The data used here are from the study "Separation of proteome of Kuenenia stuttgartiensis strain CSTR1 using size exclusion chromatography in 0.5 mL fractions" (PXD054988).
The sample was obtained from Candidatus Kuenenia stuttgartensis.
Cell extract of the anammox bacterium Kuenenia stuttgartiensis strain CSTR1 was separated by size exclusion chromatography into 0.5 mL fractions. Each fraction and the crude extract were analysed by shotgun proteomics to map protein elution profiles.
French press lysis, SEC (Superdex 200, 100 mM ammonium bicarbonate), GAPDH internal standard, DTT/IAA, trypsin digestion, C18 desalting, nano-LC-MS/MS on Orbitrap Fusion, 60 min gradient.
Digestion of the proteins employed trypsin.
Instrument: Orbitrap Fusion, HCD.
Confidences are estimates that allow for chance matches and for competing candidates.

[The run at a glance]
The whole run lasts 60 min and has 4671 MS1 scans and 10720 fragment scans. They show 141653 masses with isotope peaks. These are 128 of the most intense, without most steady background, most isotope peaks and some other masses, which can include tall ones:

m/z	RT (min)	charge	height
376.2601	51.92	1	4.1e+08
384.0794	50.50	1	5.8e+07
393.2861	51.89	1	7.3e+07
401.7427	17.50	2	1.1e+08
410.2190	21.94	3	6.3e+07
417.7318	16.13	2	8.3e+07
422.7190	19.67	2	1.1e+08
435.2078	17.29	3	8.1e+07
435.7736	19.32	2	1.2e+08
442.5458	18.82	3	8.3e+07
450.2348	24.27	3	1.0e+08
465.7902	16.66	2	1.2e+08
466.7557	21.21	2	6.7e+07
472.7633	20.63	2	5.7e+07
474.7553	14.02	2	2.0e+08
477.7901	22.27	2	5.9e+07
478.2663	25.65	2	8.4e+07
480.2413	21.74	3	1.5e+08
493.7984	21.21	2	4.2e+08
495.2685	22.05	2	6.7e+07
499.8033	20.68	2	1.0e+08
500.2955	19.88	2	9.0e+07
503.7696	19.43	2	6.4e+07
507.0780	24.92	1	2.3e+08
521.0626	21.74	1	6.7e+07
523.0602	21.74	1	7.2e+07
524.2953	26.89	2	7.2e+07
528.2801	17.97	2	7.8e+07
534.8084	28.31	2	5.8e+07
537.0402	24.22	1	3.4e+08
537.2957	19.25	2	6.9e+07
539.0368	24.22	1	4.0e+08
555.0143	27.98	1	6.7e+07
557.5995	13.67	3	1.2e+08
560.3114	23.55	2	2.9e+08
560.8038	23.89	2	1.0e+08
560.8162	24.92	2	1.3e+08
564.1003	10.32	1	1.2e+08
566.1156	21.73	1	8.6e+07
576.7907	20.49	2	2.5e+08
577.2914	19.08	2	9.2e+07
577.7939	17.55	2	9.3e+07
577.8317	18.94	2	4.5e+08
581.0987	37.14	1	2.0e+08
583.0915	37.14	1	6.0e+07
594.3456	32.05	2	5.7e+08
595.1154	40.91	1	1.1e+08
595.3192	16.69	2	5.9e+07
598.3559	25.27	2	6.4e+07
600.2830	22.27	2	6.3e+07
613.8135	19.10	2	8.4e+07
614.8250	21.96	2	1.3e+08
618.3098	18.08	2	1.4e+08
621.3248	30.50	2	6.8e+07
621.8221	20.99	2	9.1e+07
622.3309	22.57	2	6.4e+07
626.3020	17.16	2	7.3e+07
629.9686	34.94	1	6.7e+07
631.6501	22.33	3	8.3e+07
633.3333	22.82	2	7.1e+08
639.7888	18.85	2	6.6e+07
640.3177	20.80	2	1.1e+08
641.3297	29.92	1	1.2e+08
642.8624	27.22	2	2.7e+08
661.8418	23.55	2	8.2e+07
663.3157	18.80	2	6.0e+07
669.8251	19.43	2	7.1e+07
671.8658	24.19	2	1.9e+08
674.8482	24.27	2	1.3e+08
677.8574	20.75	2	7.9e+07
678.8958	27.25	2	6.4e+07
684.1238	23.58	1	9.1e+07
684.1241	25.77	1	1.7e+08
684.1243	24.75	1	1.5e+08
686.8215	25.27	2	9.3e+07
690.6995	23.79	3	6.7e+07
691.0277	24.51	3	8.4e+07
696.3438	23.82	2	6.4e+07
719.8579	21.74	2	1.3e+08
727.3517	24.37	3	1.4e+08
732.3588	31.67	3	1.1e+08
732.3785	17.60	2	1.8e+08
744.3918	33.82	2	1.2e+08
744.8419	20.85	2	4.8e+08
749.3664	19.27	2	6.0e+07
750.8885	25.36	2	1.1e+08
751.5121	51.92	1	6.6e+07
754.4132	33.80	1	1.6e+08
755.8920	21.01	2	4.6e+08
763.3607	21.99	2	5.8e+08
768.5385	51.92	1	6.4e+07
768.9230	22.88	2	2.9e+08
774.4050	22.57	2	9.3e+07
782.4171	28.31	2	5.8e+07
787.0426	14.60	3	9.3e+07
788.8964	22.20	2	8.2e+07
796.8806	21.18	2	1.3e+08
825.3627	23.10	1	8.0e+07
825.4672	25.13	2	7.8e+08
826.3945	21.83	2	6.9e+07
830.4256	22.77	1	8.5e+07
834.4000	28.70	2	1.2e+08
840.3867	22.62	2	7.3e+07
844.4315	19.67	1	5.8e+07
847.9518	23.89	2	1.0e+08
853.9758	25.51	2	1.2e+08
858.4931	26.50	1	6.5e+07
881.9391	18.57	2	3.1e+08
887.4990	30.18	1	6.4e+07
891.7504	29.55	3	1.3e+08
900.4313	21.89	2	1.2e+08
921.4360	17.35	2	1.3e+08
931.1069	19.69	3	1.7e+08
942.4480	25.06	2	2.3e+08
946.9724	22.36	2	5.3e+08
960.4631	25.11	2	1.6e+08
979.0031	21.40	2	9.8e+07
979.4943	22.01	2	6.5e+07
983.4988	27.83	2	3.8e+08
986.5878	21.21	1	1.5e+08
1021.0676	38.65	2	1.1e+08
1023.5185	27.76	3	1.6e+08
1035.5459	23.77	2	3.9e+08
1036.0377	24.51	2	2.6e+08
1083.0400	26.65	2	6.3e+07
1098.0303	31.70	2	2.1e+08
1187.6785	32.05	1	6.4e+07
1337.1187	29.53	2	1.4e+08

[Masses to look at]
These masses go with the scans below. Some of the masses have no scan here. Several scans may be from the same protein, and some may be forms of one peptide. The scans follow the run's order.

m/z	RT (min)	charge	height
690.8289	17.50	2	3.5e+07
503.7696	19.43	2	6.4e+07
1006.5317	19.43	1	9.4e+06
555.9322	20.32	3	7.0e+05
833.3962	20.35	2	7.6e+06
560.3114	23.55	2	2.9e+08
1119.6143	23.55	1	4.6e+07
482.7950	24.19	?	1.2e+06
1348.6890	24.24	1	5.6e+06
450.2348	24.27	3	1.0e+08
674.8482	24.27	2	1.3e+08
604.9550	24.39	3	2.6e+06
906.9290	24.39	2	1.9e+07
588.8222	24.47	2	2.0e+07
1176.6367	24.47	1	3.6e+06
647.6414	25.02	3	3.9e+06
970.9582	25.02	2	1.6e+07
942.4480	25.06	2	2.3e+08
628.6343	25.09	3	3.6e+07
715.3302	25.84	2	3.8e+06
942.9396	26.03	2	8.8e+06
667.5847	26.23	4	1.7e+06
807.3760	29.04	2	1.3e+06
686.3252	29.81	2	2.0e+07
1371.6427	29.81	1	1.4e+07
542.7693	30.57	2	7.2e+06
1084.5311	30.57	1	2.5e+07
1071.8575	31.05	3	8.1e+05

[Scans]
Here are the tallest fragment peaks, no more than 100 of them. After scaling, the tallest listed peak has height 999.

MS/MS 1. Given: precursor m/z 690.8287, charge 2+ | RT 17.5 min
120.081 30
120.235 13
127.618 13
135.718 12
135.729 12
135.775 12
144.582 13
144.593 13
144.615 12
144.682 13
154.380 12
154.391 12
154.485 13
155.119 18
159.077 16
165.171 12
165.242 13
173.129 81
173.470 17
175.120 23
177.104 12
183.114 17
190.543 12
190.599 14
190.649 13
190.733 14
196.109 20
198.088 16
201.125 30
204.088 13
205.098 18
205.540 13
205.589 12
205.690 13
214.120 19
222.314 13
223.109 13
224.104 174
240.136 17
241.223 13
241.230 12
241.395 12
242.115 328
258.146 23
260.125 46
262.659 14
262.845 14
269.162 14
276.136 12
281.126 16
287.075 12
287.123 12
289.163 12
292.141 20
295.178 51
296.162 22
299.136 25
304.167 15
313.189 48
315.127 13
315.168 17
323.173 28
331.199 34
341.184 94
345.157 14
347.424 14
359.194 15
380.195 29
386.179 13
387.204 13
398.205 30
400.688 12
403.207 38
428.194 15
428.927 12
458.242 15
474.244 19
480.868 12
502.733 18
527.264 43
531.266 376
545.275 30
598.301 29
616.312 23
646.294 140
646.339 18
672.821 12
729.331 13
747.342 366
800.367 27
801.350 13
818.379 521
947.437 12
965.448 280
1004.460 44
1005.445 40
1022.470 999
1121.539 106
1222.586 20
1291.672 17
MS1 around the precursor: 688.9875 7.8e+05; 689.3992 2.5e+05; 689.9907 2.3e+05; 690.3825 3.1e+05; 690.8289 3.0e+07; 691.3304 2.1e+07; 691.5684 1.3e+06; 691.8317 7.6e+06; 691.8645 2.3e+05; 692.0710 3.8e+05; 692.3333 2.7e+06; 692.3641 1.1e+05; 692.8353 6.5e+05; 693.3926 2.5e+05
Fragment matches: 120.08 [immonium F]; 159.08 [b2]; 173.13 [int TV-CO]; 175.12 [y1]; 177.10 [int GF-CO]; 183.11 [int TV-H2O]; 201.13 [int TV]; 205.10 [int GF]; 240.14 [int TVG-H2O]; 242.12 [b3-H2O]; 258.15 [int TVG]; 260.13 [b3]; 276.14 [int GFA]; 289.16 [y2]; 304.17 [int VGF]; 331.20 [a4]; 341.18 [b4-H2O]; 359.19 [b4]; 386.18 [y3-NH3]; 398.21 [b5-H2O]; 400.69 [y8-H2O²⁺]; 403.21 [y3]; 474.24 [y4]; 502.73 [y10-H2O²⁺]; 531.27 [y5]; 545.28 [b6-H2O]; 616.31 [b7-H2O]; 646.29 [y6]; 729.33 [y7-H2O]; 747.34 [y7]; 800.37 [y8-H2O]; 801.35 [y8-NH3]; 818.38 [y8]; 947.44 [y9-H2O]; 965.45 [y9]; 1004.46 [y10-H2O]; 1005.45 [y10-NH3]; 1022.47 [y10]; 1121.54 [y11]; 1222.59 [y12]
Proposed peptides:
#1 GTTVGFATDGANNR - secure, 99%
Protein: Cation-specific pore-forming outer membrane protein (OMP) (KsCSTR_06200, A0A6G7GL03, Kuenenia stuttgartiensis)

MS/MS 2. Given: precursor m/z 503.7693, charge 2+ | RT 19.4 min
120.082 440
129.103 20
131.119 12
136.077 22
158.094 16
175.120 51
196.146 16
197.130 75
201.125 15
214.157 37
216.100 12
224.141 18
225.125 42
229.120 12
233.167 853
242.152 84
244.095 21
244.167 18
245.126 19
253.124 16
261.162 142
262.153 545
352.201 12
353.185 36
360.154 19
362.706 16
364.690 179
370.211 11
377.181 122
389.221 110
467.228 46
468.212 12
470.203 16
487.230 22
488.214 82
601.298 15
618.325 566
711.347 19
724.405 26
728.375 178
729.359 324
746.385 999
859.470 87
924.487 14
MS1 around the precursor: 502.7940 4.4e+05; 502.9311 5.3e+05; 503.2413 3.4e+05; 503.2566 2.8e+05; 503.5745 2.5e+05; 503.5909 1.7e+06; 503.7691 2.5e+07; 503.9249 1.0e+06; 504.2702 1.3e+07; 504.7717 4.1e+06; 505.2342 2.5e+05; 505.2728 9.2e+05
Fragment matches: 120.08 [immonium F]; 158.09 [y1-NH3]; 175.12 [y1]; 214.16 [int IQ-CO]; 216.10 [int QD-CO]; 233.17 [a2]; 242.15 [int IQ]; 244.10 [int QD]; 245.13 [y2-NH3]; 253.12 [y4²⁺]; 261.16 [b2]; 262.15 [y2]; 360.15 [y3-NH3]; 364.69 [y6-H2O²⁺]; 370.21 [int QLQ]; 377.18 [y3]; 389.22 [b3]; 487.23 [y4-H2O]; 488.21 [y4-NH3]; 601.30 [y5-NH3]; 618.33 [y5]; 729.36 [y6-NH3]; 746.39 [y6]; 859.47 [y7]
Proposed peptides:
#1 FIQLQDSR - secure, 99%
Protein: Cation-specific pore-forming outer membrane protein (OMP) (KsCSTR_06200, A0A6G7GL03, Kuenenia stuttgartiensis)

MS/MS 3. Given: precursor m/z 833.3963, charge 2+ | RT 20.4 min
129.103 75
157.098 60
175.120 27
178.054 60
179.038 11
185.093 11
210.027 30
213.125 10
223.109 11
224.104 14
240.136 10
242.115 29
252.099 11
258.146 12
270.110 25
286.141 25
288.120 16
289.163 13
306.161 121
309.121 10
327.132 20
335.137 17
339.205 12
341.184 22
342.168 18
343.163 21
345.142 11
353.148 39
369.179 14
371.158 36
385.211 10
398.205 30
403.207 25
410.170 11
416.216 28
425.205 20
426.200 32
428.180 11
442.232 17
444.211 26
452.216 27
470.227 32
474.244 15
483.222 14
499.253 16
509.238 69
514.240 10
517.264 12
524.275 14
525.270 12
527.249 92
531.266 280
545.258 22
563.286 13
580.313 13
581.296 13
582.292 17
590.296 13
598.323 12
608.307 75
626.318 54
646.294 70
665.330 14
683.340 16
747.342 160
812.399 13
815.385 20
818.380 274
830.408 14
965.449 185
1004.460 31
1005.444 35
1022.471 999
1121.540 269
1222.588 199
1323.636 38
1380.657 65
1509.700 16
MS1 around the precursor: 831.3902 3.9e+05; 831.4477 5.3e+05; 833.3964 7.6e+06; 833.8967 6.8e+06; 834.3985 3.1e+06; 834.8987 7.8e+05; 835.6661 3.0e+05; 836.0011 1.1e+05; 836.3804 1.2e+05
Relative to scan 1, the neutral mass is about 285.14 Da heavier. The peaks in common include scan 1's y5, y6, y7, y8, y9, y10, y11 and y12. Moved by the same mass: that scan's b2 to 444.21 (b5 here), b3 to 545.26 (b6 here).
Fragment matches: 129.10 [a2]; 157.10 [b2]; 175.12 [y1]; 258.15 [a3]; 270.11 [int EGT-H2O]; 286.14 [b3]; 288.12 [int EGT]; 289.16 [y2]; 343.16 [b4]; 345.14 [int ATDG]; 403.21 [y3]; 416.22 [a5]; 426.20 [b5-H2O]; 444.21 [b5]; 474.24 [y4]; 514.24 [y5-NH3]; 517.26 [a6]; 527.25 [b6-H2O]; 531.27 [y5]; 545.26 [b6]; 626.32 [b7-H2O]; 646.29 [y6]; 683.34 [b8-H2O]; 747.34 [y7]; 818.38 [y8]; 830.41 [b9-H2O]; 965.45 [y9]; 1004.46 [y10-H2O]; 1005.44 [y10-NH3]; 1022.47 [y10]; 1121.54 [y11]; 1222.59 [y12]; 1323.64 [y13]; 1380.66 [y14]; 1509.70 [y15]
Proposed peptides:
#1 GVEGTTVGFATDGANNR - secure, 99%
Protein: Cation-specific pore-forming outer membrane protein (OMP) (KsCSTR_06200, A0A6G7GL03, Kuenenia stuttgartiensis)

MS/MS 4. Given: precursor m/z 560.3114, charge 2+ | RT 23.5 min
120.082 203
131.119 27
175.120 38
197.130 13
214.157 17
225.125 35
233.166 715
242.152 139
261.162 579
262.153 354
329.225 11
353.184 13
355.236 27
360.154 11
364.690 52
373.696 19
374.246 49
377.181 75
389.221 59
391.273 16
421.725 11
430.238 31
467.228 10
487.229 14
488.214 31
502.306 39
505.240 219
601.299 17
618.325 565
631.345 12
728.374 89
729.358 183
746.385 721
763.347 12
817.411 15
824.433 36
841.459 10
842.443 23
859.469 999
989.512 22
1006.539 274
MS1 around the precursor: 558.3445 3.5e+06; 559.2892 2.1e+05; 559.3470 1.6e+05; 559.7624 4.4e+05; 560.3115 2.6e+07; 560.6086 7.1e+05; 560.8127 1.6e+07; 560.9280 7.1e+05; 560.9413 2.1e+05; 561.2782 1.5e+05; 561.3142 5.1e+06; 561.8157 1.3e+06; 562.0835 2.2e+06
Against scan 2, this peptide measures about 113.08 Da heavier. Shared peaks include that scan's y1, y2, y3, y5, y6 and y7. Moved by the same mass: scan 2's b2 to 374.25 (b3 here), b3 to 502.31 (b4 here).
Fragment matches: 120.08 [immonium F]; 175.12 [y1]; 214.16 [int IQ-CO]; 233.17 [a2]; 242.15 [int IQ]; 261.16 [b2]; 262.15 [y2]; 355.24 [int IQL]; 360.15 [y3-NH3]; 364.69 [y6-H2O²⁺]; 373.70 [y6²⁺]; 374.25 [b3]; 377.18 [y3]; 389.22 [int FIQ]; 421.73 [y7-NH3²⁺]; 430.24 [y7²⁺]; 487.23 [y4-H2O]; 488.21 [y4-NH3]; 502.31 [b4]; 505.24 [y4]; 601.30 [y5-NH3]; 618.33 [y5]; 728.37 [y6-H2O]; 729.36 [y6-NH3]; 746.39 [y6]; 841.46 [b7-NH3]; 842.44 [y7-NH3]; 859.47 [y7]; 989.51 [y8-NH3]; 1006.54 [y8]
Proposed peptides:
#1 IFIQLQDSR - secure, 99%
Protein: Cation-specific pore-forming outer membrane protein (OMP) (KsCSTR_06200, A0A6G7GL03, Kuenenia stuttgartiensis)

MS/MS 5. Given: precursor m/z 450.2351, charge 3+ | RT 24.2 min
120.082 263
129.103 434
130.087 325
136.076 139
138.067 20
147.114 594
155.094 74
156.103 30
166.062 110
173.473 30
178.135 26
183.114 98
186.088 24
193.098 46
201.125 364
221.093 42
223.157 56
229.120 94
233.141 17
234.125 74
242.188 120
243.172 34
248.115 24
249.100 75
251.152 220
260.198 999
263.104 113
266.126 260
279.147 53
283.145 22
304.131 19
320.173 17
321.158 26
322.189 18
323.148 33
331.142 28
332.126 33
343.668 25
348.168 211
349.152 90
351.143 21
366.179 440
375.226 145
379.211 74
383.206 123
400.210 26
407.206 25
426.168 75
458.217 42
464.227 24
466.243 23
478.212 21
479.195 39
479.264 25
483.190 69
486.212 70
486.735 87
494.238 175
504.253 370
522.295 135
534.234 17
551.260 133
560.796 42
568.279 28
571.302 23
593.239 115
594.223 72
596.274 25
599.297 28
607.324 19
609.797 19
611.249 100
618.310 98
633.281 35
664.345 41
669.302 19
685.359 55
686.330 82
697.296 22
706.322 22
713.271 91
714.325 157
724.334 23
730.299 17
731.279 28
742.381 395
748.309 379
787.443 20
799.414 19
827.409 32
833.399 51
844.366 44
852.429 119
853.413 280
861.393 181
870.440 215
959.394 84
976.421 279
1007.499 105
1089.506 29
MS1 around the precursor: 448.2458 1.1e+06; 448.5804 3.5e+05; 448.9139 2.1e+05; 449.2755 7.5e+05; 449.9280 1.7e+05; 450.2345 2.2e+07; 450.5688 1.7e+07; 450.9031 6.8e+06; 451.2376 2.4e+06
Fragment matches: 120.08 [immonium F]; 129.10 [y1-H2O]; 130.09 [y1-NH3]; 136.08 [immonium Y]; 147.11 [y1]; 186.09 [int QG]; 193.10 [int GY-CO]; 201.13 [a2]; 221.09 [int GY]; 223.16 [int IH-CO]; 229.12 [b2]; 242.19 [y2-H2O]; 243.17 [y2-NH3]; 251.15 [int IH]; 260.20 [y2]; 263.10 [int FD]; 266.13 [int HQ]; 323.15 [int HQG]; 349.15 [int QGY]; 366.18 [int DIH]; 375.23 [y3]; 379.21 [int IHQ]; 426.17 [int YFD]; 479.26 [b4]; 483.19 [int GYFD]; 486.21 [int HQGY]; 494.24 [int DIHQ]; 504.25 [y8²⁺]; 522.30 [y4]; 560.80 [y9²⁺]; 607.32 [b5]; 609.80 [y10-NH3²⁺]; 618.31 [y10²⁺]; 664.35 [b6]; 685.36 [y5]; 742.38 [y6]; 799.41 [a7]; 827.41 [b7]; 852.43 [y7-H2O]; 853.41 [y7-NH3]; 870.44 [y7]; 1007.50 [y8]; 1089.51 [b9]
Proposed peptides:
#1 IDIHQGYFDLK - secure, 99%
Protein: Cation-specific pore-forming outer membrane protein (OMP) (KsCSTR_06200, A0A6G7GL03, Kuenenia stuttgartiensis)

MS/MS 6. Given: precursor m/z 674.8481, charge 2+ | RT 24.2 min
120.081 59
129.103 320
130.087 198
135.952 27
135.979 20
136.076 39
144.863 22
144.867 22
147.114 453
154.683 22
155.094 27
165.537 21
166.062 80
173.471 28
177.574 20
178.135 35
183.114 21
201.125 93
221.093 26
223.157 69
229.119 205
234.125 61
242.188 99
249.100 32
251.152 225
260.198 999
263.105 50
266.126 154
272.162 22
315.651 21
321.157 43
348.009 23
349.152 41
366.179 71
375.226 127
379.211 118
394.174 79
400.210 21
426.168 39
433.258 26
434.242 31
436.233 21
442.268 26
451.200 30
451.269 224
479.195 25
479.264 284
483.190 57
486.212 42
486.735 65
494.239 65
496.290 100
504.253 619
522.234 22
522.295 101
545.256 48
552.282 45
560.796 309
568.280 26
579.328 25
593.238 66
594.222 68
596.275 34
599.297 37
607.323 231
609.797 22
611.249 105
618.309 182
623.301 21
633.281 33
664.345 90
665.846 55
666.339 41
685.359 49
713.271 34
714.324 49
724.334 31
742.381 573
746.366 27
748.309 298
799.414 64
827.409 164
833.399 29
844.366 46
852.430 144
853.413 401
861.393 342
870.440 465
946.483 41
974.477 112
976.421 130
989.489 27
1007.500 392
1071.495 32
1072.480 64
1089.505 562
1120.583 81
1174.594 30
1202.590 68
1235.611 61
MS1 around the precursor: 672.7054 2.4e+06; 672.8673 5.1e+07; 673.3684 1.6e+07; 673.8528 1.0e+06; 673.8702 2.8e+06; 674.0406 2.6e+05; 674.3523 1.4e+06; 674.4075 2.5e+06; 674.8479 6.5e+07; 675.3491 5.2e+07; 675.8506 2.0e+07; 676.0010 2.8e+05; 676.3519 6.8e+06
Same neutral mass as scan 5, in a different charge state and at about the same time. Shared peaks include that scan's y4, y5, y6, y7, y8, y8²⁺, y9²⁺ and y10²⁺.
Fragment matches: 120.08 [immonium F]; 129.10 [y1-H2O]; 130.09 [y1-NH3]; 136.08 [immonium Y]; 147.11 [y1]; 201.13 [a2]; 221.09 [int GY]; 223.16 [int IH-CO]; 229.12 [b2]; 242.19 [y2-H2O]; 251.15 [int IH]; 260.20 [y2]; 263.11 [int FD]; 266.13 [int HQ]; 349.15 [int QGY]; 366.18 [int DIH]; 375.23 [y3]; 379.21 [int IHQ]; 426.17 [int YFD]; 436.23 [int IHQG]; 451.27 [a4]; 479.26 [b4]; 483.19 [int GYFD]; 486.21 [int HQGY]; 494.24 [int DIHQ]; 504.25 [y8²⁺]; 522.30 [y4]; 545.26 [b9²⁺]; 552.28 [y9-NH3²⁺]; 560.80 [y9²⁺]; 579.33 [a5]; 607.32 [b5]; 609.80 [y10-NH3²⁺]; 618.31 [y10²⁺]; 664.35 [b6]; 665.85 [parent-H2O²⁺]; 666.34 [parent-NH3²⁺]; 685.36 [y5]; 742.38 [y6]; 799.41 [a7]; 827.41 [b7]; 852.43 [y7-H2O]; 853.41 [y7-NH3]; 870.44 [y7]; 946.48 [a8]; 974.48 [b8]; 989.49 [y8-H2O]; 1007.50 [y8]; 1071.50 [b9-H2O]; 1072.48 [b9-NH3]; 1089.51 [b9]; 1120.58 [y9]; 1174.59 [a10]; 1202.59 [b10]; 1235.61 [y10]
Proposed peptides:
#1 IDIHQGYFDLK - secure, 99%
Protein: Cation-specific pore-forming outer membrane protein (OMP) (KsCSTR_06200, A0A6G7GL03, Kuenenia stuttgartiensis)

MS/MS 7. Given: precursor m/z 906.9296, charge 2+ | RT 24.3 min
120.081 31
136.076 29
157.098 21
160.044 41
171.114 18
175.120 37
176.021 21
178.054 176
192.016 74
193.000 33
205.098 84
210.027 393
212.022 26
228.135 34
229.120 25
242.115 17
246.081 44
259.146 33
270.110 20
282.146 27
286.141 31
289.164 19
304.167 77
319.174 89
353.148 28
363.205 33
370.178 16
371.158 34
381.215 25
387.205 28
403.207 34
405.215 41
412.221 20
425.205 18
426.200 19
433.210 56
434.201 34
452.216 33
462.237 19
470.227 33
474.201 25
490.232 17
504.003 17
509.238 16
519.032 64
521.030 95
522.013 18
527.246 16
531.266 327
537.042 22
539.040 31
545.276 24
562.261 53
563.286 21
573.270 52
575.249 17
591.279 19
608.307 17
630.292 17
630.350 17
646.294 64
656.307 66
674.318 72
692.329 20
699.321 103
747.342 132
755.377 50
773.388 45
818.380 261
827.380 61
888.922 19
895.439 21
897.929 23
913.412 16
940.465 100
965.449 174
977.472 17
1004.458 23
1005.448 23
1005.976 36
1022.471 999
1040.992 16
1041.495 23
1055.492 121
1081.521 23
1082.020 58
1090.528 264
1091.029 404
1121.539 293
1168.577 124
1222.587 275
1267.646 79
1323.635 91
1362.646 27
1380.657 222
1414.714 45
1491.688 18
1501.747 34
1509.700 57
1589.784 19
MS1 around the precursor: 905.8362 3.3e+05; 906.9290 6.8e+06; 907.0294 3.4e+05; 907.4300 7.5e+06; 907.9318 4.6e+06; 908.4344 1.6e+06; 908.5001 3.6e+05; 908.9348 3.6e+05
Against scan 3, this peptide measures about 147.07 Da heavier. The peaks in common include that scan's y8, y9, y10, y11, y12, y13, y14 and y15. Moved by the same mass: that scan's b2 to 304.17 (b3 here), b3 to 433.21 (b4 here), b4 to 490.23 (b5 here), b5 to 591.28 (b6 here), b6 to 692.33 (b7 here).
Fragment matches: 120.08 [immonium F]; 157.10 [int GV]; 175.12 [y1]; 205.10 [b2]; 229.12 [int VE]; 286.14 [int GVE]; 289.16 [y2]; 304.17 [b3]; 403.21 [y3]; 405.22 [a4]; 433.21 [b4]; 462.24 [a5]; 490.23 [b5]; 531.27 [y5]; 563.29 [a6]; 573.27 [b6-H2O]; 591.28 [b6]; 646.29 [y6]; 674.32 [b7-H2O]; 692.33 [b7]; 747.34 [y7]; 773.39 [b8-H2O]; 818.38 [y8]; 897.93 [parent-H2O²⁺]; 965.45 [y9]; 977.47 [b10-H2O]; 1004.46 [y10-H2O]; 1005.45 [y10-NH3]; 1022.47 [y10]; 1121.54 [y11]; 1222.59 [y12]; 1323.64 [y13]; 1362.65 [y14-H2O]; 1380.66 [y14]; 1491.69 [y15-H2O]; 1509.70 [y15]
Proposed peptides:
#1 FGVEGTTVGFATDGANNR - secure, 99%
Protein: Cation-specific pore-forming outer membrane protein (OMP) (KsCSTR_06200, A0A6G7GL03, Kuenenia stuttgartiensis)

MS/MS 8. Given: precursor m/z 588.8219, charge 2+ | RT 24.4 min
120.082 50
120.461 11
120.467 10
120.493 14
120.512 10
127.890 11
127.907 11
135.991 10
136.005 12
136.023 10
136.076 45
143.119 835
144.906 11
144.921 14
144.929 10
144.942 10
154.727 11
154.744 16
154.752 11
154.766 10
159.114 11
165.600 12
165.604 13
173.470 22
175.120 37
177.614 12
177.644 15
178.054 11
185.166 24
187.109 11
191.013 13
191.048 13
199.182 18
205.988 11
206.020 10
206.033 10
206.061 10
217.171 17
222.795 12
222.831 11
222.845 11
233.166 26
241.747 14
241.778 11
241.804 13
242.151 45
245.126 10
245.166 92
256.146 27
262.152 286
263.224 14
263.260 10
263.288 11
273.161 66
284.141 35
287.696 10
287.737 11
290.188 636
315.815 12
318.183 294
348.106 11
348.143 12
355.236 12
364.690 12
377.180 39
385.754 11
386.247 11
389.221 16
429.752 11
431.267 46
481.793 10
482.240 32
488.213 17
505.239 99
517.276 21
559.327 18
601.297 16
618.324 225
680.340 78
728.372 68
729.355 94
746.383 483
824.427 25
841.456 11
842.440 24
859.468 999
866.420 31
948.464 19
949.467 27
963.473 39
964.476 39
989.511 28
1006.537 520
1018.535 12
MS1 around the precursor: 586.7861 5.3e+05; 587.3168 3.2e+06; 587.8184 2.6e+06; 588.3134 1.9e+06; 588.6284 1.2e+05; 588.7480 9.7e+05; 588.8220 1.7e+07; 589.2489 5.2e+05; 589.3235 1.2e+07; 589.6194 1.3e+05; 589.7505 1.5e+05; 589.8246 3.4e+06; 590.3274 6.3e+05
Relative to scan 4, this peptide measures about 57.02 Da heavier. The peaks in common include scan 4's y1, y2, y3, y4, y5, y6, y7 and y8. Shifted by that mass: that scan's b2 to 318.18, b3 to 431.27, b4 to 559.33.
Fragment matches: 120.08 [immonium F]; 143.12 [a1]; 175.12 [y1]; 242.15 [int IQ]; 245.13 [y2-NH3]; 262.15 [y2]; 290.19 [a2]; 318.18 [b2]; 355.24 [int IQL]; 364.69 [y6-H2O²⁺]; 377.18 [y3]; 389.22 [int FIQ]; 431.27 [b3]; 488.21 [y4-NH3]; 505.24 [y4]; 559.33 [b4]; 601.30 [y5-NH3]; 618.32 [y5]; 728.37 [y6-H2O]; 729.36 [y6-NH3]; 746.38 [y6]; 841.46 [y7-H2O]; 842.44 [y7-NH3]; 859.47 [y7]; 989.51 [y8-NH3]; 1006.54 [y8]
Proposed peptides:
#1 [+57.0215]-IFIQLQDSR - probable, 85%
Protein: Cation-specific pore-forming outer membrane protein (OMP) (KsCSTR_06200, A0A6G7GL03, Kuenenia stuttgartiensis)

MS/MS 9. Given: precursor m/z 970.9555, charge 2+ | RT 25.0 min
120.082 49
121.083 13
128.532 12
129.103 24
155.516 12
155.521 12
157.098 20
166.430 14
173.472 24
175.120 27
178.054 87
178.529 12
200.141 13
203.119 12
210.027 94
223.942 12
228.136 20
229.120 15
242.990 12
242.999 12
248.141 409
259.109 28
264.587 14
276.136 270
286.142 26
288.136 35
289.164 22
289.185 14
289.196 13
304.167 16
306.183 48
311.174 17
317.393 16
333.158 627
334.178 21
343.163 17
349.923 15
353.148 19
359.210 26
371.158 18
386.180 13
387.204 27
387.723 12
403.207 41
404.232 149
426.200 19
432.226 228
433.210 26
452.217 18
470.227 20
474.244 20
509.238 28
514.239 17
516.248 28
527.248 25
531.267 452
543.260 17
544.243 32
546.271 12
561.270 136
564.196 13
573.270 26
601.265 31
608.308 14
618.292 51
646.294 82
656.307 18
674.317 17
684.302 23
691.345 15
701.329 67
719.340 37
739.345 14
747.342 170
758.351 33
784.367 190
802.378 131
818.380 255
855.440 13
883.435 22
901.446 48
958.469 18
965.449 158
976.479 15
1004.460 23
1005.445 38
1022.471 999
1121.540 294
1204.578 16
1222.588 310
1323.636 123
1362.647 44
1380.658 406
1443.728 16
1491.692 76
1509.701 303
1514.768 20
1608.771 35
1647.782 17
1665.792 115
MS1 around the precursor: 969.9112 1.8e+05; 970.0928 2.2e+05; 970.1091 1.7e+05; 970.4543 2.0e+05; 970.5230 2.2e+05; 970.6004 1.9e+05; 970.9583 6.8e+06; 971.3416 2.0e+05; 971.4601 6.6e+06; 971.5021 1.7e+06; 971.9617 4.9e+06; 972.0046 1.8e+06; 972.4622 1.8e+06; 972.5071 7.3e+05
Compared with scan 7, this peptide measures about 128.05 Da heavier. Recurring here: scan 7's y8, y9, y10, y11, y12, y13, y14 and y15. Moved by the same mass: that scan's b2 to 333.16 (b3 here), b3 to 432.23 (b4 here), b4 to 561.27 (b5 here), b5 to 618.29 (b6 here), b6 to 719.34 (b7 here).
Fragment matches: 120.08 [immonium F]; 121.08 [immonium F isotope]; 129.10 [int GV-CO]; 157.10 [int GV]; 175.12 [y1]; 229.12 [int VE]; 248.14 [a2]; 276.14 [b2]; 286.14 [int GVE]; 289.16 [y2]; 304.17 [int FGV]; 333.16 [b3]; 343.16 [int GVEG]; 386.18 [y3-NH3]; 403.21 [y3]; 404.23 [a4]; 432.23 [b4]; 433.21 [int FGVE]; 474.24 [y4]; 514.24 [y5-NH3]; 531.27 [y5]; 543.26 [b5-H2O]; 561.27 [b5]; 618.29 [b6]; 646.29 [y6]; 691.35 [a7]; 701.33 [b7-H2O]; 719.34 [b7]; 747.34 [y7]; 802.38 [b8-H2O]; 818.38 [y8]; 901.45 [b9-H2O]; 958.47 [b10-H2O]; 965.45 [y9]; 976.48 [b10]; 1004.46 [y10-H2O]; 1005.45 [y10-NH3]; 1022.47 [y10]; 1121.54 [y11]; 1204.58 [y12-H2O]; 1222.59 [y12]; 1323.64 [y13]; 1362.65 [y14-H2O]; 1380.66 [y14]; 1491.69 [y15-H2O]; 1509.70 [y15]; 1608.77 [y16]; 1647.78 [y17-H2O]; 1665.79 [y17]
Proposed peptides:
#1 [+57.0215]-AFGVEGTTVGFATDGANNR - uncertain, 60%
Protein: Cation-specific pore-forming outer membrane protein (OMP) (KsCSTR_06200, A0A6G7GL03, Kuenenia stuttgartiensis), if the peptide is right

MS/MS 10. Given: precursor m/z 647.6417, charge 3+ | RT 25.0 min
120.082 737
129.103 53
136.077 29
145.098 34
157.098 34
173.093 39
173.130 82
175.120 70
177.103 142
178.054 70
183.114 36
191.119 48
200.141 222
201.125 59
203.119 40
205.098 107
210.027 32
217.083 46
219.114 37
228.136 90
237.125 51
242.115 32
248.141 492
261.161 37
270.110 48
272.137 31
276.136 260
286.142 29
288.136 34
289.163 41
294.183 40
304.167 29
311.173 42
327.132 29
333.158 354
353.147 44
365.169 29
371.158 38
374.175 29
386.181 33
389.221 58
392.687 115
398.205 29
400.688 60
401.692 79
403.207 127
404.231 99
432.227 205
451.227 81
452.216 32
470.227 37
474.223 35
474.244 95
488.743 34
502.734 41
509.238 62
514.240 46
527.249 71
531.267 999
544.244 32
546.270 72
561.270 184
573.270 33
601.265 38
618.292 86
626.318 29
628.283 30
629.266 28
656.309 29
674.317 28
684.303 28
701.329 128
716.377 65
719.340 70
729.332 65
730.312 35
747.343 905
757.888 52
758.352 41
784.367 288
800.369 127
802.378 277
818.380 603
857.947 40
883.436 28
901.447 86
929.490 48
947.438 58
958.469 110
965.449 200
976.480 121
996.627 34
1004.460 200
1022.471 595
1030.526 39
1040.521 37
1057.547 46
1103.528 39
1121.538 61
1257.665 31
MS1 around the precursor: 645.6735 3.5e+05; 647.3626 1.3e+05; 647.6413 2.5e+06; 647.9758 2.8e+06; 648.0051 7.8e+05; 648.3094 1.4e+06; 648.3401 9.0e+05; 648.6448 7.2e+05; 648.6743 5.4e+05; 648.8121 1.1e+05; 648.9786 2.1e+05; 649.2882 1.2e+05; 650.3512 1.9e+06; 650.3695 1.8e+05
Compared with scan 7, the neutral mass is about 128.06 Da heavier. The peaks in common include that scan's y2, y3, y5, y7, y8, y9, y10 and y11. Moved by the same mass: scan 7's b2 to 333.16 (b3 here), b3 to 432.23 (b4 here), b4 to 561.27 (b5 here), b5 to 618.29 (b6 here), b6 to 719.34 (b7 here).
Fragment matches: 120.08 [immonium F]; 129.10 [int GV-CO]; 145.10 [int AT-CO]; 157.10 [int GV]; 173.09 [int AT]; 173.13 [int TV-CO]; 175.12 [y1]; 177.10 [int FG-CO]; 183.11 [int TV-H2O]; 191.12 [int FA-CO]; 201.13 [int TV]; 205.10 [int FG]; 217.08 [int TD]; 219.11 [int FA]; 248.14 [a2]; 272.14 [y2-NH3]; 276.14 [b2]; 286.14 [int GVE]; 289.16 [y2]; 304.17 [int FGV]; 333.16 [b3]; 365.17 [y7-H2O²⁺]; 374.18 [y7²⁺]; 386.18 [y3-NH3]; 400.69 [y8-H2O²⁺]; 403.21 [y3]; 404.23 [a4]; 432.23 [b4]; 474.22 [y9-H2O²⁺]; 474.24 [y4]; 502.73 [y10-H2O²⁺]; 514.24 [y5-NH3]; 531.27 [y5]; 561.27 [b5]; 618.29 [b6]; 628.28 [y6-H2O]; 629.27 [y6-NH3]; 701.33 [b7-H2O]; 719.34 [b7]; 729.33 [y7-H2O]; 730.31 [y7-NH3]; 747.34 [y7]; 800.37 [y8-H2O]; 802.38 [b8-H2O]; 818.38 [y8]; 901.45 [b9-H2O]; 947.44 [y9-H2O]; 958.47 [b10-H2O]; 965.45 [y9]; 976.48 [b10]; 1004.46 [y10-H2O]; 1022.47 [y10]; 1103.53 [y11-H2O]; 1121.54 [y11]
Proposed peptides:
#1 [+57.0215]-AFGVEGTTVGFATDGANNR - favoured, 70%
Protein: Cation-specific pore-forming outer membrane protein (OMP) (KsCSTR_06200, A0A6G7GL03, Kuenenia stuttgartiensis), if the peptide is right

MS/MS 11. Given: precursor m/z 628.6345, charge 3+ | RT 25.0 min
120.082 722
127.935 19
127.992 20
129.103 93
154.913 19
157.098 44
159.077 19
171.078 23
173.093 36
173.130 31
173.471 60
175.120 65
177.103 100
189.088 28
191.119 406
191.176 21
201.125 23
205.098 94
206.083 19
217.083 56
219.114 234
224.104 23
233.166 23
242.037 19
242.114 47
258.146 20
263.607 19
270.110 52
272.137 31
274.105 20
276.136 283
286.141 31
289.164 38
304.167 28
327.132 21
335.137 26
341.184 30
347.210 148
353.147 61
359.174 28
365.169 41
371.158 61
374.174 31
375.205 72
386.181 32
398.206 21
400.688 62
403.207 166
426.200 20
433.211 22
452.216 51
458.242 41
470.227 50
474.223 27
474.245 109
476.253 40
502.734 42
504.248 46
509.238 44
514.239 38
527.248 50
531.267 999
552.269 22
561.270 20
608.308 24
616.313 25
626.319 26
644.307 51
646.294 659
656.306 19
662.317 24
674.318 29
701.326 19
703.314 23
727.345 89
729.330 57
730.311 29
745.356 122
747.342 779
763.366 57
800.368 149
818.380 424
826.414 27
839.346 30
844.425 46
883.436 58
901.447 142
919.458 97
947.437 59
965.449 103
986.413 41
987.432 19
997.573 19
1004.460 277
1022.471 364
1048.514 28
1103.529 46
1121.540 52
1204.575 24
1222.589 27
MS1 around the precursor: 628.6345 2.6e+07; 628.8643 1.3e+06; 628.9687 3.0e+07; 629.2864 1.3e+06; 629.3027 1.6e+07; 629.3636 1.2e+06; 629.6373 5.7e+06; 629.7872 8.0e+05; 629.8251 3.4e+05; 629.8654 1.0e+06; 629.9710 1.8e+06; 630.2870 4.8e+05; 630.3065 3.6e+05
Compared with scan 7, this peptide measures about 71.04 Da heavier. Shared peaks include that scan's y5, y6, y7, y8, y9, y10, y11 and y12. Shifted by that mass: scan 7's b2 to 276.14 (b3 here), b3 to 375.21 (b4 here), b4 to 504.25 (b5 here), b5 to 561.27 (b6 here), b6 to 662.32 (b7 here).
Fragment matches: 120.08 [immonium F]; 129.10 [int GV-CO]; 157.10 [int GV]; 159.08 [int GT]; 173.09 [int AT]; 173.13 [int TV-CO]; 175.12 [y1]; 177.10 [int FG-CO]; 189.09 [int TD-CO]; 191.12 [a2]; 201.13 [int TV]; 205.10 [int FG]; 217.08 [int TD]; 219.11 [b2]; 258.15 [int TVG]; 272.14 [y2-NH3]; 274.11 [int TDG]; 276.14 [b3]; 286.14 [int GVE]; 289.16 [y2]; 304.17 [int FGV]; 347.21 [a4]; 365.17 [y7-H2O²⁺]; 374.17 [y7²⁺]; 375.21 [b4]; 386.18 [y3-NH3]; 400.69 [y8-H2O²⁺]; 403.21 [y3]; 433.21 [int FGVE]; 474.22 [y9-H2O²⁺]; 474.25 [y4]; 476.25 [a5]; 502.73 [y10-H2O²⁺]; 504.25 [b5]; 514.24 [y5-NH3]; 531.27 [y5]; 552.27 [y11-H2O²⁺]; 561.27 [b6]; 644.31 [b7-H2O]; 646.29 [y6]; 662.32 [b7]; 729.33 [y7-H2O]; 730.31 [y7-NH3]; 745.36 [b8-H2O]; 747.34 [y7]; 763.37 [b8]; 800.37 [y8-H2O]; 818.38 [y8]; 844.43 [b9-H2O]; 901.45 [b10-H2O]; 919.46 [b10]; 947.44 [y9-H2O]; 965.45 [y9]; 1004.46 [y10-H2O]; 1022.47 [y10]; 1048.51 [b11-H2O]; 1103.53 [y11-H2O]; 1121.54 [y11]; 1204.58 [y12-H2O]; 1222.59 [y12]
Proposed peptides:
#1 AFGVEGTTVGFATDGANNR - secure, 99%
Protein: Cation-specific pore-forming outer membrane protein (OMP) (KsCSTR_06200, A0A6G7GL03, Kuenenia stuttgartiensis)

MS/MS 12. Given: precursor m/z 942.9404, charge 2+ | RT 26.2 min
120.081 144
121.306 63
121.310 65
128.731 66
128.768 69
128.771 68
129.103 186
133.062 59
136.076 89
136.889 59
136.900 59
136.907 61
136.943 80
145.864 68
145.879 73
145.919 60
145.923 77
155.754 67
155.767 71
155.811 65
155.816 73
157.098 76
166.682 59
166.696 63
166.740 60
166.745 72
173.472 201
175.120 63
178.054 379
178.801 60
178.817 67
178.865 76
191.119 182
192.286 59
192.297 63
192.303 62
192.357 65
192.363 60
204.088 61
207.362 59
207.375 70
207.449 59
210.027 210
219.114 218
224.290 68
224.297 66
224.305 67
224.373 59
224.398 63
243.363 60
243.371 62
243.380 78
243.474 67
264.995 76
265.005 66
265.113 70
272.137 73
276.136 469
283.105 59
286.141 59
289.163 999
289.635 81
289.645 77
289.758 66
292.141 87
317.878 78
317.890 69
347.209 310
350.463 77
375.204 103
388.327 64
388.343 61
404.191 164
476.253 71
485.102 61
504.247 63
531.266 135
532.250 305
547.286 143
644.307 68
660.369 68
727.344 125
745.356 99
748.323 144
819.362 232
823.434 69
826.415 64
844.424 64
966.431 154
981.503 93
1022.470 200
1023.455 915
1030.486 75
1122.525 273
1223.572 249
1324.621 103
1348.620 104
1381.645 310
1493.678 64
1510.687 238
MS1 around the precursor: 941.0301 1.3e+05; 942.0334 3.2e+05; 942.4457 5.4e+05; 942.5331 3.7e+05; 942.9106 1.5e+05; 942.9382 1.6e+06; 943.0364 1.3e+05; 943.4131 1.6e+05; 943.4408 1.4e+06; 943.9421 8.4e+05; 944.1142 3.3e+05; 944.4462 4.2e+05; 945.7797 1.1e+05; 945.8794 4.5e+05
Compared with scan 11, the neutral mass is about 0.98 Da heavier. The peaks in common include that scan's b2, b3, b4, b5, y1 and y2. Shifted by that mass: that scan's y3 to 404.19, y5 to 532.25, y7 to 748.32, y8 to 819.36, y9 to 966.43.
Fragment matches: 120.08 [immonium F]; 129.10 [int GV-CO]; 157.10 [int GV]; 175.12 [y1]; 191.12 [a2]; 219.11 [b2]; 272.14 [y2-NH3]; 276.14 [b3]; 286.14 [int GVE]; 289.16 [y2]; 347.21 [a4]; 375.20 [b4]; 404.19 [y3]; 476.25 [a5]; 504.25 [b5]; 532.25 [y5]; 644.31 [b7-H2O]; 745.36 [b8-H2O]; 748.32 [y7]; 819.36 [y8]; 844.42 [b9-H2O]; 966.43 [y9]; 1023.46 [y10]; 1122.53 [y11]; 1223.57 [y12]; 1324.62 [y13]; 1381.65 [y14]; 1510.69 [y15]
Proposed peptides:
#1 AFGVEGTTVGFATDGAN[+0.9840]NR - secure, 99%
Protein: Cation-specific pore-forming outer membrane protein (OMP) (KsCSTR_06200, A0A6G7GL03, Kuenenia stuttgartiensis)

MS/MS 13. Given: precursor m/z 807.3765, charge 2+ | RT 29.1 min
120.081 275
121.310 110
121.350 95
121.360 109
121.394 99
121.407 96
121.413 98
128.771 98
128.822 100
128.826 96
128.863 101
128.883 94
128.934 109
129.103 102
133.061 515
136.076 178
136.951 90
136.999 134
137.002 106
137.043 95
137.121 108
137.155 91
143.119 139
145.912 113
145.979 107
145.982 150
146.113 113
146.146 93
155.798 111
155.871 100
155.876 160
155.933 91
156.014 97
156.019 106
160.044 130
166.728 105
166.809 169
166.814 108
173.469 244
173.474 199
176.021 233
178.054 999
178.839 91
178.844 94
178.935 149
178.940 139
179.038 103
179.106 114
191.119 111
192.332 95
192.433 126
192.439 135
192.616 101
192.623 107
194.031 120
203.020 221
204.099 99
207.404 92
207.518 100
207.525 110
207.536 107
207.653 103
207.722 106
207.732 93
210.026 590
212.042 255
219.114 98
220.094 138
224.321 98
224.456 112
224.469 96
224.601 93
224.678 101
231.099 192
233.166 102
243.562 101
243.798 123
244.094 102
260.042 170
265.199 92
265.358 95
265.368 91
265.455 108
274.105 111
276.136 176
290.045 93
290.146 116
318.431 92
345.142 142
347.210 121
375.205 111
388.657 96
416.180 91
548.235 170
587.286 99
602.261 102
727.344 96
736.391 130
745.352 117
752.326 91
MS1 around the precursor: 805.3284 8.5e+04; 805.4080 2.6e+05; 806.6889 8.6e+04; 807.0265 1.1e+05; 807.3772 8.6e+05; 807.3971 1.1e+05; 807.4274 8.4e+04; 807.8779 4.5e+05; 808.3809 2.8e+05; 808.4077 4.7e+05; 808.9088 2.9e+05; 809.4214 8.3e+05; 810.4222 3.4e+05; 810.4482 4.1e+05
Relative to scan 11, the neutral mass is about 270.14 Da lighter. Recurring here: scan 11's b2, b3 and b4. Shifted by that mass: scan 11's y3 to 133.06 (y1 here), y4 to 204.10 (y2 here), y8 to 548.24 (y6 here), y10 to 752.33 (y8 here).
Fragment matches: 120.08 [immonium F]; 133.06 [y1]; 191.12 [a2]; 204.10 [y2]; 219.11 [b2]; 244.09 [y3-NH3]; 276.14 [b3]; 347.21 [a4]; 375.21 [b4]; 548.24 [y6]; 745.35 [b8-H2O]; 752.33 [y8]
Proposed peptides:
#1 AFGVEGTTVGFATDGAN - favoured, 80%
Protein: Cation-specific pore-forming outer membrane protein (OMP) (KsCSTR_06200, A0A6G7GL03, Kuenenia stuttgartiensis), if the peptide is right

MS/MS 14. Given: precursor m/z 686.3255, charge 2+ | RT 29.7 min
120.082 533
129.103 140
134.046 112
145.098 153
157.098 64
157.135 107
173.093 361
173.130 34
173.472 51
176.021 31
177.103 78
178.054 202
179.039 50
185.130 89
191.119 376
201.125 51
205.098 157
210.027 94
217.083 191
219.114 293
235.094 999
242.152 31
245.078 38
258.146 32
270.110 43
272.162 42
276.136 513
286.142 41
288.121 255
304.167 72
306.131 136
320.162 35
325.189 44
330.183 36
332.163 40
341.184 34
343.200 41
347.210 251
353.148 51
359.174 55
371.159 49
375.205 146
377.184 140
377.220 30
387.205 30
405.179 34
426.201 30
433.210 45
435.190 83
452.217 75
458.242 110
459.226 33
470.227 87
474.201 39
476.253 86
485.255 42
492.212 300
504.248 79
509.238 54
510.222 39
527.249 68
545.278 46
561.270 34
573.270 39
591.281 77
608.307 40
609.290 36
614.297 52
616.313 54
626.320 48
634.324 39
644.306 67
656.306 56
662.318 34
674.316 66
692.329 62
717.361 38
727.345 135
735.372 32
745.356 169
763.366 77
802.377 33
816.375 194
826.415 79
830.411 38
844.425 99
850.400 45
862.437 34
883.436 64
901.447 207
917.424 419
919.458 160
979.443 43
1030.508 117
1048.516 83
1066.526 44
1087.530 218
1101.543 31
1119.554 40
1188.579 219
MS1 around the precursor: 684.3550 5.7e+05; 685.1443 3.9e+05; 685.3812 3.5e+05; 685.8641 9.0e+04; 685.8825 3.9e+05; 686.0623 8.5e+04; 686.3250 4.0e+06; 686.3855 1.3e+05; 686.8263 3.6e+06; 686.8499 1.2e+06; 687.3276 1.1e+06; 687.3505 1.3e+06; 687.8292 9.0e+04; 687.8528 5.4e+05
Against scan 11, the neutral mass is about 512.25 Da lighter. Shared peaks include scan 11's b2, b3, b4, b5, b6, b7, b8 and b10. Shifted by that mass: scan 11's y6 to 134.05 (y1 here), y7 to 235.09 (y2 here), y8 to 306.13 (y3 here), y10 to 510.22 (y5 here), y11 to 609.29 (y6 here).
Fragment matches: 120.08 [immonium F]; 129.10 [int GV-CO]; 134.05 [y1]; 145.10 [int AT-CO]; 157.10 [int GV]; 173.09 [int AT]; 173.13 [int TV-CO]; 177.10 [int FG-CO]; 191.12 [a2]; 201.13 [int TV]; 205.10 [int FG]; 217.08 [y2-H2O]; 219.11 [b2]; 235.09 [y2]; 258.15 [int TVG]; 276.14 [b3]; 286.14 [int GVE]; 288.12 [y3-H2O]; 304.17 [int FGV]; 306.13 [y3]; 320.16 [int FAT]; 347.21 [a4]; 375.21 [b4]; 377.18 [int GFAT]; 433.21 [int FGVE]; 435.19 [y4-H2O]; 476.25 [a5]; 492.21 [y5-H2O]; 504.25 [b5]; 510.22 [y5]; 561.27 [b6]; 591.28 [y6-H2O]; 609.29 [y6]; 634.32 [a7]; 644.31 [b7-H2O]; 662.32 [b7]; 692.33 [y7-H2O]; 735.37 [a8]; 745.36 [b8-H2O]; 763.37 [b8]; 844.43 [b9-H2O]; 850.40 [y9-H2O]; 862.44 [b9]; 901.45 [b10-H2O]; 919.46 [b10]; 979.44 [y10-H2O]; 1048.52 [b11-H2O]; 1066.53 [b11]; 1119.55 [b12-H2O]
Proposed peptides:
#1 AFGVEGTTVGFATD - secure, 99%
Protein: Cation-specific pore-forming outer membrane protein (OMP) (KsCSTR_06200, A0A6G7GL03, Kuenenia stuttgartiensis)

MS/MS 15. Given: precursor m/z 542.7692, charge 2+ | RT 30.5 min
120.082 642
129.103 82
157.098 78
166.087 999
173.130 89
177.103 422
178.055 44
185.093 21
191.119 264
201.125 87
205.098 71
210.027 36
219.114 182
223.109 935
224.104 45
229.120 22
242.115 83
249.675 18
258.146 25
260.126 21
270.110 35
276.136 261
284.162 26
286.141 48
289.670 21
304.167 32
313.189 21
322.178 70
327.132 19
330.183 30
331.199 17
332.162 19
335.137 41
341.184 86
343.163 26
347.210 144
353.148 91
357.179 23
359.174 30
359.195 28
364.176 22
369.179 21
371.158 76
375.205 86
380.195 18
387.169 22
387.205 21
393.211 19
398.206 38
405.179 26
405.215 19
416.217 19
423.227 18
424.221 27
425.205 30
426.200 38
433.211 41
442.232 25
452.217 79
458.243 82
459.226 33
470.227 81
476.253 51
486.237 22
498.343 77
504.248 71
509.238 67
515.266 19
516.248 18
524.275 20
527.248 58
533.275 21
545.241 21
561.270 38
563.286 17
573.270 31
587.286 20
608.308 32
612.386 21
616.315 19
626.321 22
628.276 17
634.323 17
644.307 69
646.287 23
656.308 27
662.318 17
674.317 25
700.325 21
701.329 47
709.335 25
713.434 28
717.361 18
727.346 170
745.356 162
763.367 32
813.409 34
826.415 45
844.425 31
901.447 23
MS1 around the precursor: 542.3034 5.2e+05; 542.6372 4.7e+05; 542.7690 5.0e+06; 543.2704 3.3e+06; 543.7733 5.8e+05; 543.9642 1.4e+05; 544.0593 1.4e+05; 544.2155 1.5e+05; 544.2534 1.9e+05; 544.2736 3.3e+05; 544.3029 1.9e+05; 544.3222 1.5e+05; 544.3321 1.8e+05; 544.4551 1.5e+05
Compared with scan 14, the neutral mass is about 287.11 Da lighter. The peaks in common include that scan's b2, b3, b4, b5, b6, b7 and b8. Shifted by that mass: scan 14's y5 to 223.11 (y2 here), y6 to 322.18 (y3 here).
Fragment matches: 120.08 [immonium F]; 129.10 [int GV-CO]; 157.10 [int GV]; 166.09 [y1]; 173.13 [int TV-CO]; 191.12 [a2]; 201.13 [int TV]; 205.10 [y2-H2O]; 219.11 [b2]; 223.11 [y2]; 229.12 [int VE]; 242.12 [int GTT-H2O]; 258.15 [int TVG]; 260.13 [int GTT]; 276.14 [b3]; 286.14 [int GVE]; 304.17 [y3-H2O]; 322.18 [y3]; 343.16 [int GVEG]; 347.21 [a4]; 359.20 [int GTTV]; 375.21 [b4]; 405.22 [y4-H2O]; 423.23 [y4]; 433.21 [int FGVE]; 476.25 [a5]; 486.24 [b5-H2O]; 504.25 [b5]; 524.28 [y5]; 533.28 [a6]; 561.27 [b6]; 563.29 [y6-H2O]; 634.32 [a7]; 644.31 [b7-H2O]; 662.32 [b7]; 745.36 [b8-H2O]; 763.37 [b8]; 844.43 [b9-H2O]; 901.45 [b10-H2O]
Proposed peptides:
#1 AFGVEGTTVGF - secure, 99%
Protein: Cation-specific pore-forming outer membrane protein (OMP) (KsCSTR_06200, A0A6G7GL03, Kuenenia stuttgartiensis)

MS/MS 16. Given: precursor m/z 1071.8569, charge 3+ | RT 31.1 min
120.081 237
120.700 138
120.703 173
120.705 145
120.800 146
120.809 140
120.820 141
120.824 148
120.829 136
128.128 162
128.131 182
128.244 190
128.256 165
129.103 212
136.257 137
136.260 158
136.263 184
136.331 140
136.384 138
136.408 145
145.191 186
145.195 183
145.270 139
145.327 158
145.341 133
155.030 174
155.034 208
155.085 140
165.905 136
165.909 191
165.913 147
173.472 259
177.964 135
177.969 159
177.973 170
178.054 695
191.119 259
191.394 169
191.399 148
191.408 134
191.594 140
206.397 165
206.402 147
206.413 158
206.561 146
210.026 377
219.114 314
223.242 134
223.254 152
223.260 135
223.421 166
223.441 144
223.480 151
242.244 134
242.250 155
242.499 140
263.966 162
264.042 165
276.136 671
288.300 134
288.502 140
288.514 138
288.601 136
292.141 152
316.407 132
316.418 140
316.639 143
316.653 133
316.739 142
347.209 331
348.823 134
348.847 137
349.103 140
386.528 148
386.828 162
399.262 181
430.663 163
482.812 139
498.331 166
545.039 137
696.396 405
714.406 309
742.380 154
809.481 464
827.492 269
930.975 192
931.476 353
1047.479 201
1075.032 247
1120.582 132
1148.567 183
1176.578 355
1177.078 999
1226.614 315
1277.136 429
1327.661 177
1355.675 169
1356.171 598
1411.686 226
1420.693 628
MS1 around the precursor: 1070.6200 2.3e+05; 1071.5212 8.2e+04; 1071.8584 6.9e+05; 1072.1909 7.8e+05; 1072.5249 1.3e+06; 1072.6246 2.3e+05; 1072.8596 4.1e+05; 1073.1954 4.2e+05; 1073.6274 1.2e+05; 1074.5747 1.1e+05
Fragment matches: 120.08 [immonium F]; 129.10 [y1-H2O]; 191.12 [a2]; 219.11 [b2]; 276.14 [b3]; 742.38 [y6]; 930.98 [y16²⁺]; 931.48 [y16²⁺ isotope]; 1120.58 [y9]; 1176.58 [y21²⁺]; 1355.68 [y25²⁺]
Proposed peptides:
#1 AFGVEGTTVGFATDGANNRIDIHQGYFDLK - uncertain, 60%
Protein: Cation-specific pore-forming outer membrane protein (OMP) (KsCSTR_06200, A0A6G7GL03, Kuenenia stuttgartiensis), if the peptide is right

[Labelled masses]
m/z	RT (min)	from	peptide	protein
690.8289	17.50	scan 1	GTTVGFATDGANNR	Cation-specific pore-forming outer membrane protein (OMP) (A0A6G7GL03)
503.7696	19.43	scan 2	FIQLQDSR	Cation-specific pore-forming outer membrane protein (OMP) (A0A6G7GL03)
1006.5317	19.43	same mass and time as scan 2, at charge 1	FIQLQDSR	Cation-specific pore-forming outer membrane protein (OMP) (A0A6G7GL03)
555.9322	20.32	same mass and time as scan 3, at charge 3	GVEGTTVGFATDGANNR	Cation-specific pore-forming outer membrane protein (OMP) (A0A6G7GL03)
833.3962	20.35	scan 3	GVEGTTVGFATDGANNR	Cation-specific pore-forming outer membrane protein (OMP) (A0A6G7GL03)
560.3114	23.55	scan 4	IFIQLQDSR	Cation-specific pore-forming outer membrane protein (OMP) (A0A6G7GL03)
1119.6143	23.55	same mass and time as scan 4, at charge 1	IFIQLQDSR	Cation-specific pore-forming outer membrane protein (OMP) (A0A6G7GL03)
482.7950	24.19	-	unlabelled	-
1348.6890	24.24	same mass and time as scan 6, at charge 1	IDIHQGYFDLK	Cation-specific pore-forming outer membrane protein (OMP) (A0A6G7GL03)
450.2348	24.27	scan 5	IDIHQGYFDLK	Cation-specific pore-forming outer membrane protein (OMP) (A0A6G7GL03)
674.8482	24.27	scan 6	IDIHQGYFDLK	Cation-specific pore-forming outer membrane protein (OMP) (A0A6G7GL03)
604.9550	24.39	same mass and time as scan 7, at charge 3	FGVEGTTVGFATDGANNR	Cation-specific pore-forming outer membrane protein (OMP) (A0A6G7GL03)
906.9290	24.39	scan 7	FGVEGTTVGFATDGANNR	Cation-specific pore-forming outer membrane protein (OMP) (A0A6G7GL03)
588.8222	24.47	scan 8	[+57.0215]-IFIQLQDSR	Cation-specific pore-forming outer membrane protein (OMP) (A0A6G7GL03)
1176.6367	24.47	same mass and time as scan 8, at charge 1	[+57.0215]-IFIQLQDSR	Cation-specific pore-forming outer membrane protein (OMP) (A0A6G7GL03)
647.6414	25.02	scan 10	[+57.0215]-AFGVEGTTVGFATDGANNR (uncertain)	Cation-specific pore-forming outer membrane protein (OMP) (A0A6G7GL03), if the peptide is right
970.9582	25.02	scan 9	[+57.0215]-AFGVEGTTVGFATDGANNR (uncertain)	Cation-specific pore-forming outer membrane protein (OMP) (A0A6G7GL03), if the peptide is right
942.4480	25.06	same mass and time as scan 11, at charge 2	AFGVEGTTVGFATDGANNR	Cation-specific pore-forming outer membrane protein (OMP) (A0A6G7GL03)
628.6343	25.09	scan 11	AFGVEGTTVGFATDGANNR	Cation-specific pore-forming outer membrane protein (OMP) (A0A6G7GL03)
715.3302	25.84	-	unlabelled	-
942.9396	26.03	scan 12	AFGVEGTTVGFATDGAN[+0.9840]NR	Cation-specific pore-forming outer membrane protein (OMP) (A0A6G7GL03)
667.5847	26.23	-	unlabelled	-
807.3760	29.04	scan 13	AFGVEGTTVGFATDGAN (uncertain)	Cation-specific pore-forming outer membrane protein (OMP) (A0A6G7GL03), if the peptide is right
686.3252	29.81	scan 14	AFGVEGTTVGFATD	Cation-specific pore-forming outer membrane protein (OMP) (A0A6G7GL03)
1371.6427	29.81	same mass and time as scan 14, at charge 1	AFGVEGTTVGFATD	Cation-specific pore-forming outer membrane protein (OMP) (A0A6G7GL03)
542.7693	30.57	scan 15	AFGVEGTTVGF	Cation-specific pore-forming outer membrane protein (OMP) (A0A6G7GL03)
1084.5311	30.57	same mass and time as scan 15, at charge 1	AFGVEGTTVGF	Cation-specific pore-forming outer membrane protein (OMP) (A0A6G7GL03)
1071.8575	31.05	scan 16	AFGVEGTTVGFATDGANNRIDIHQGYFDLK (uncertain)	Cation-specific pore-forming outer membrane protein (OMP) (A0A6G7GL03), if the peptide is right

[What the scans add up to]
- Scans 1, 2, 3, 4, 5, 6, 7, 8, 11, 12, 14 and 15: 9 peptides of Cation-specific pore-forming outer membrane protein (OMP) (KsCSTR_06200, A0A6G7GL03, Kuenenia stuttgartiensis). These scans cover residues 188-226 of its 556 residues. Scans 9, 10, 13 and 16 may belong here too.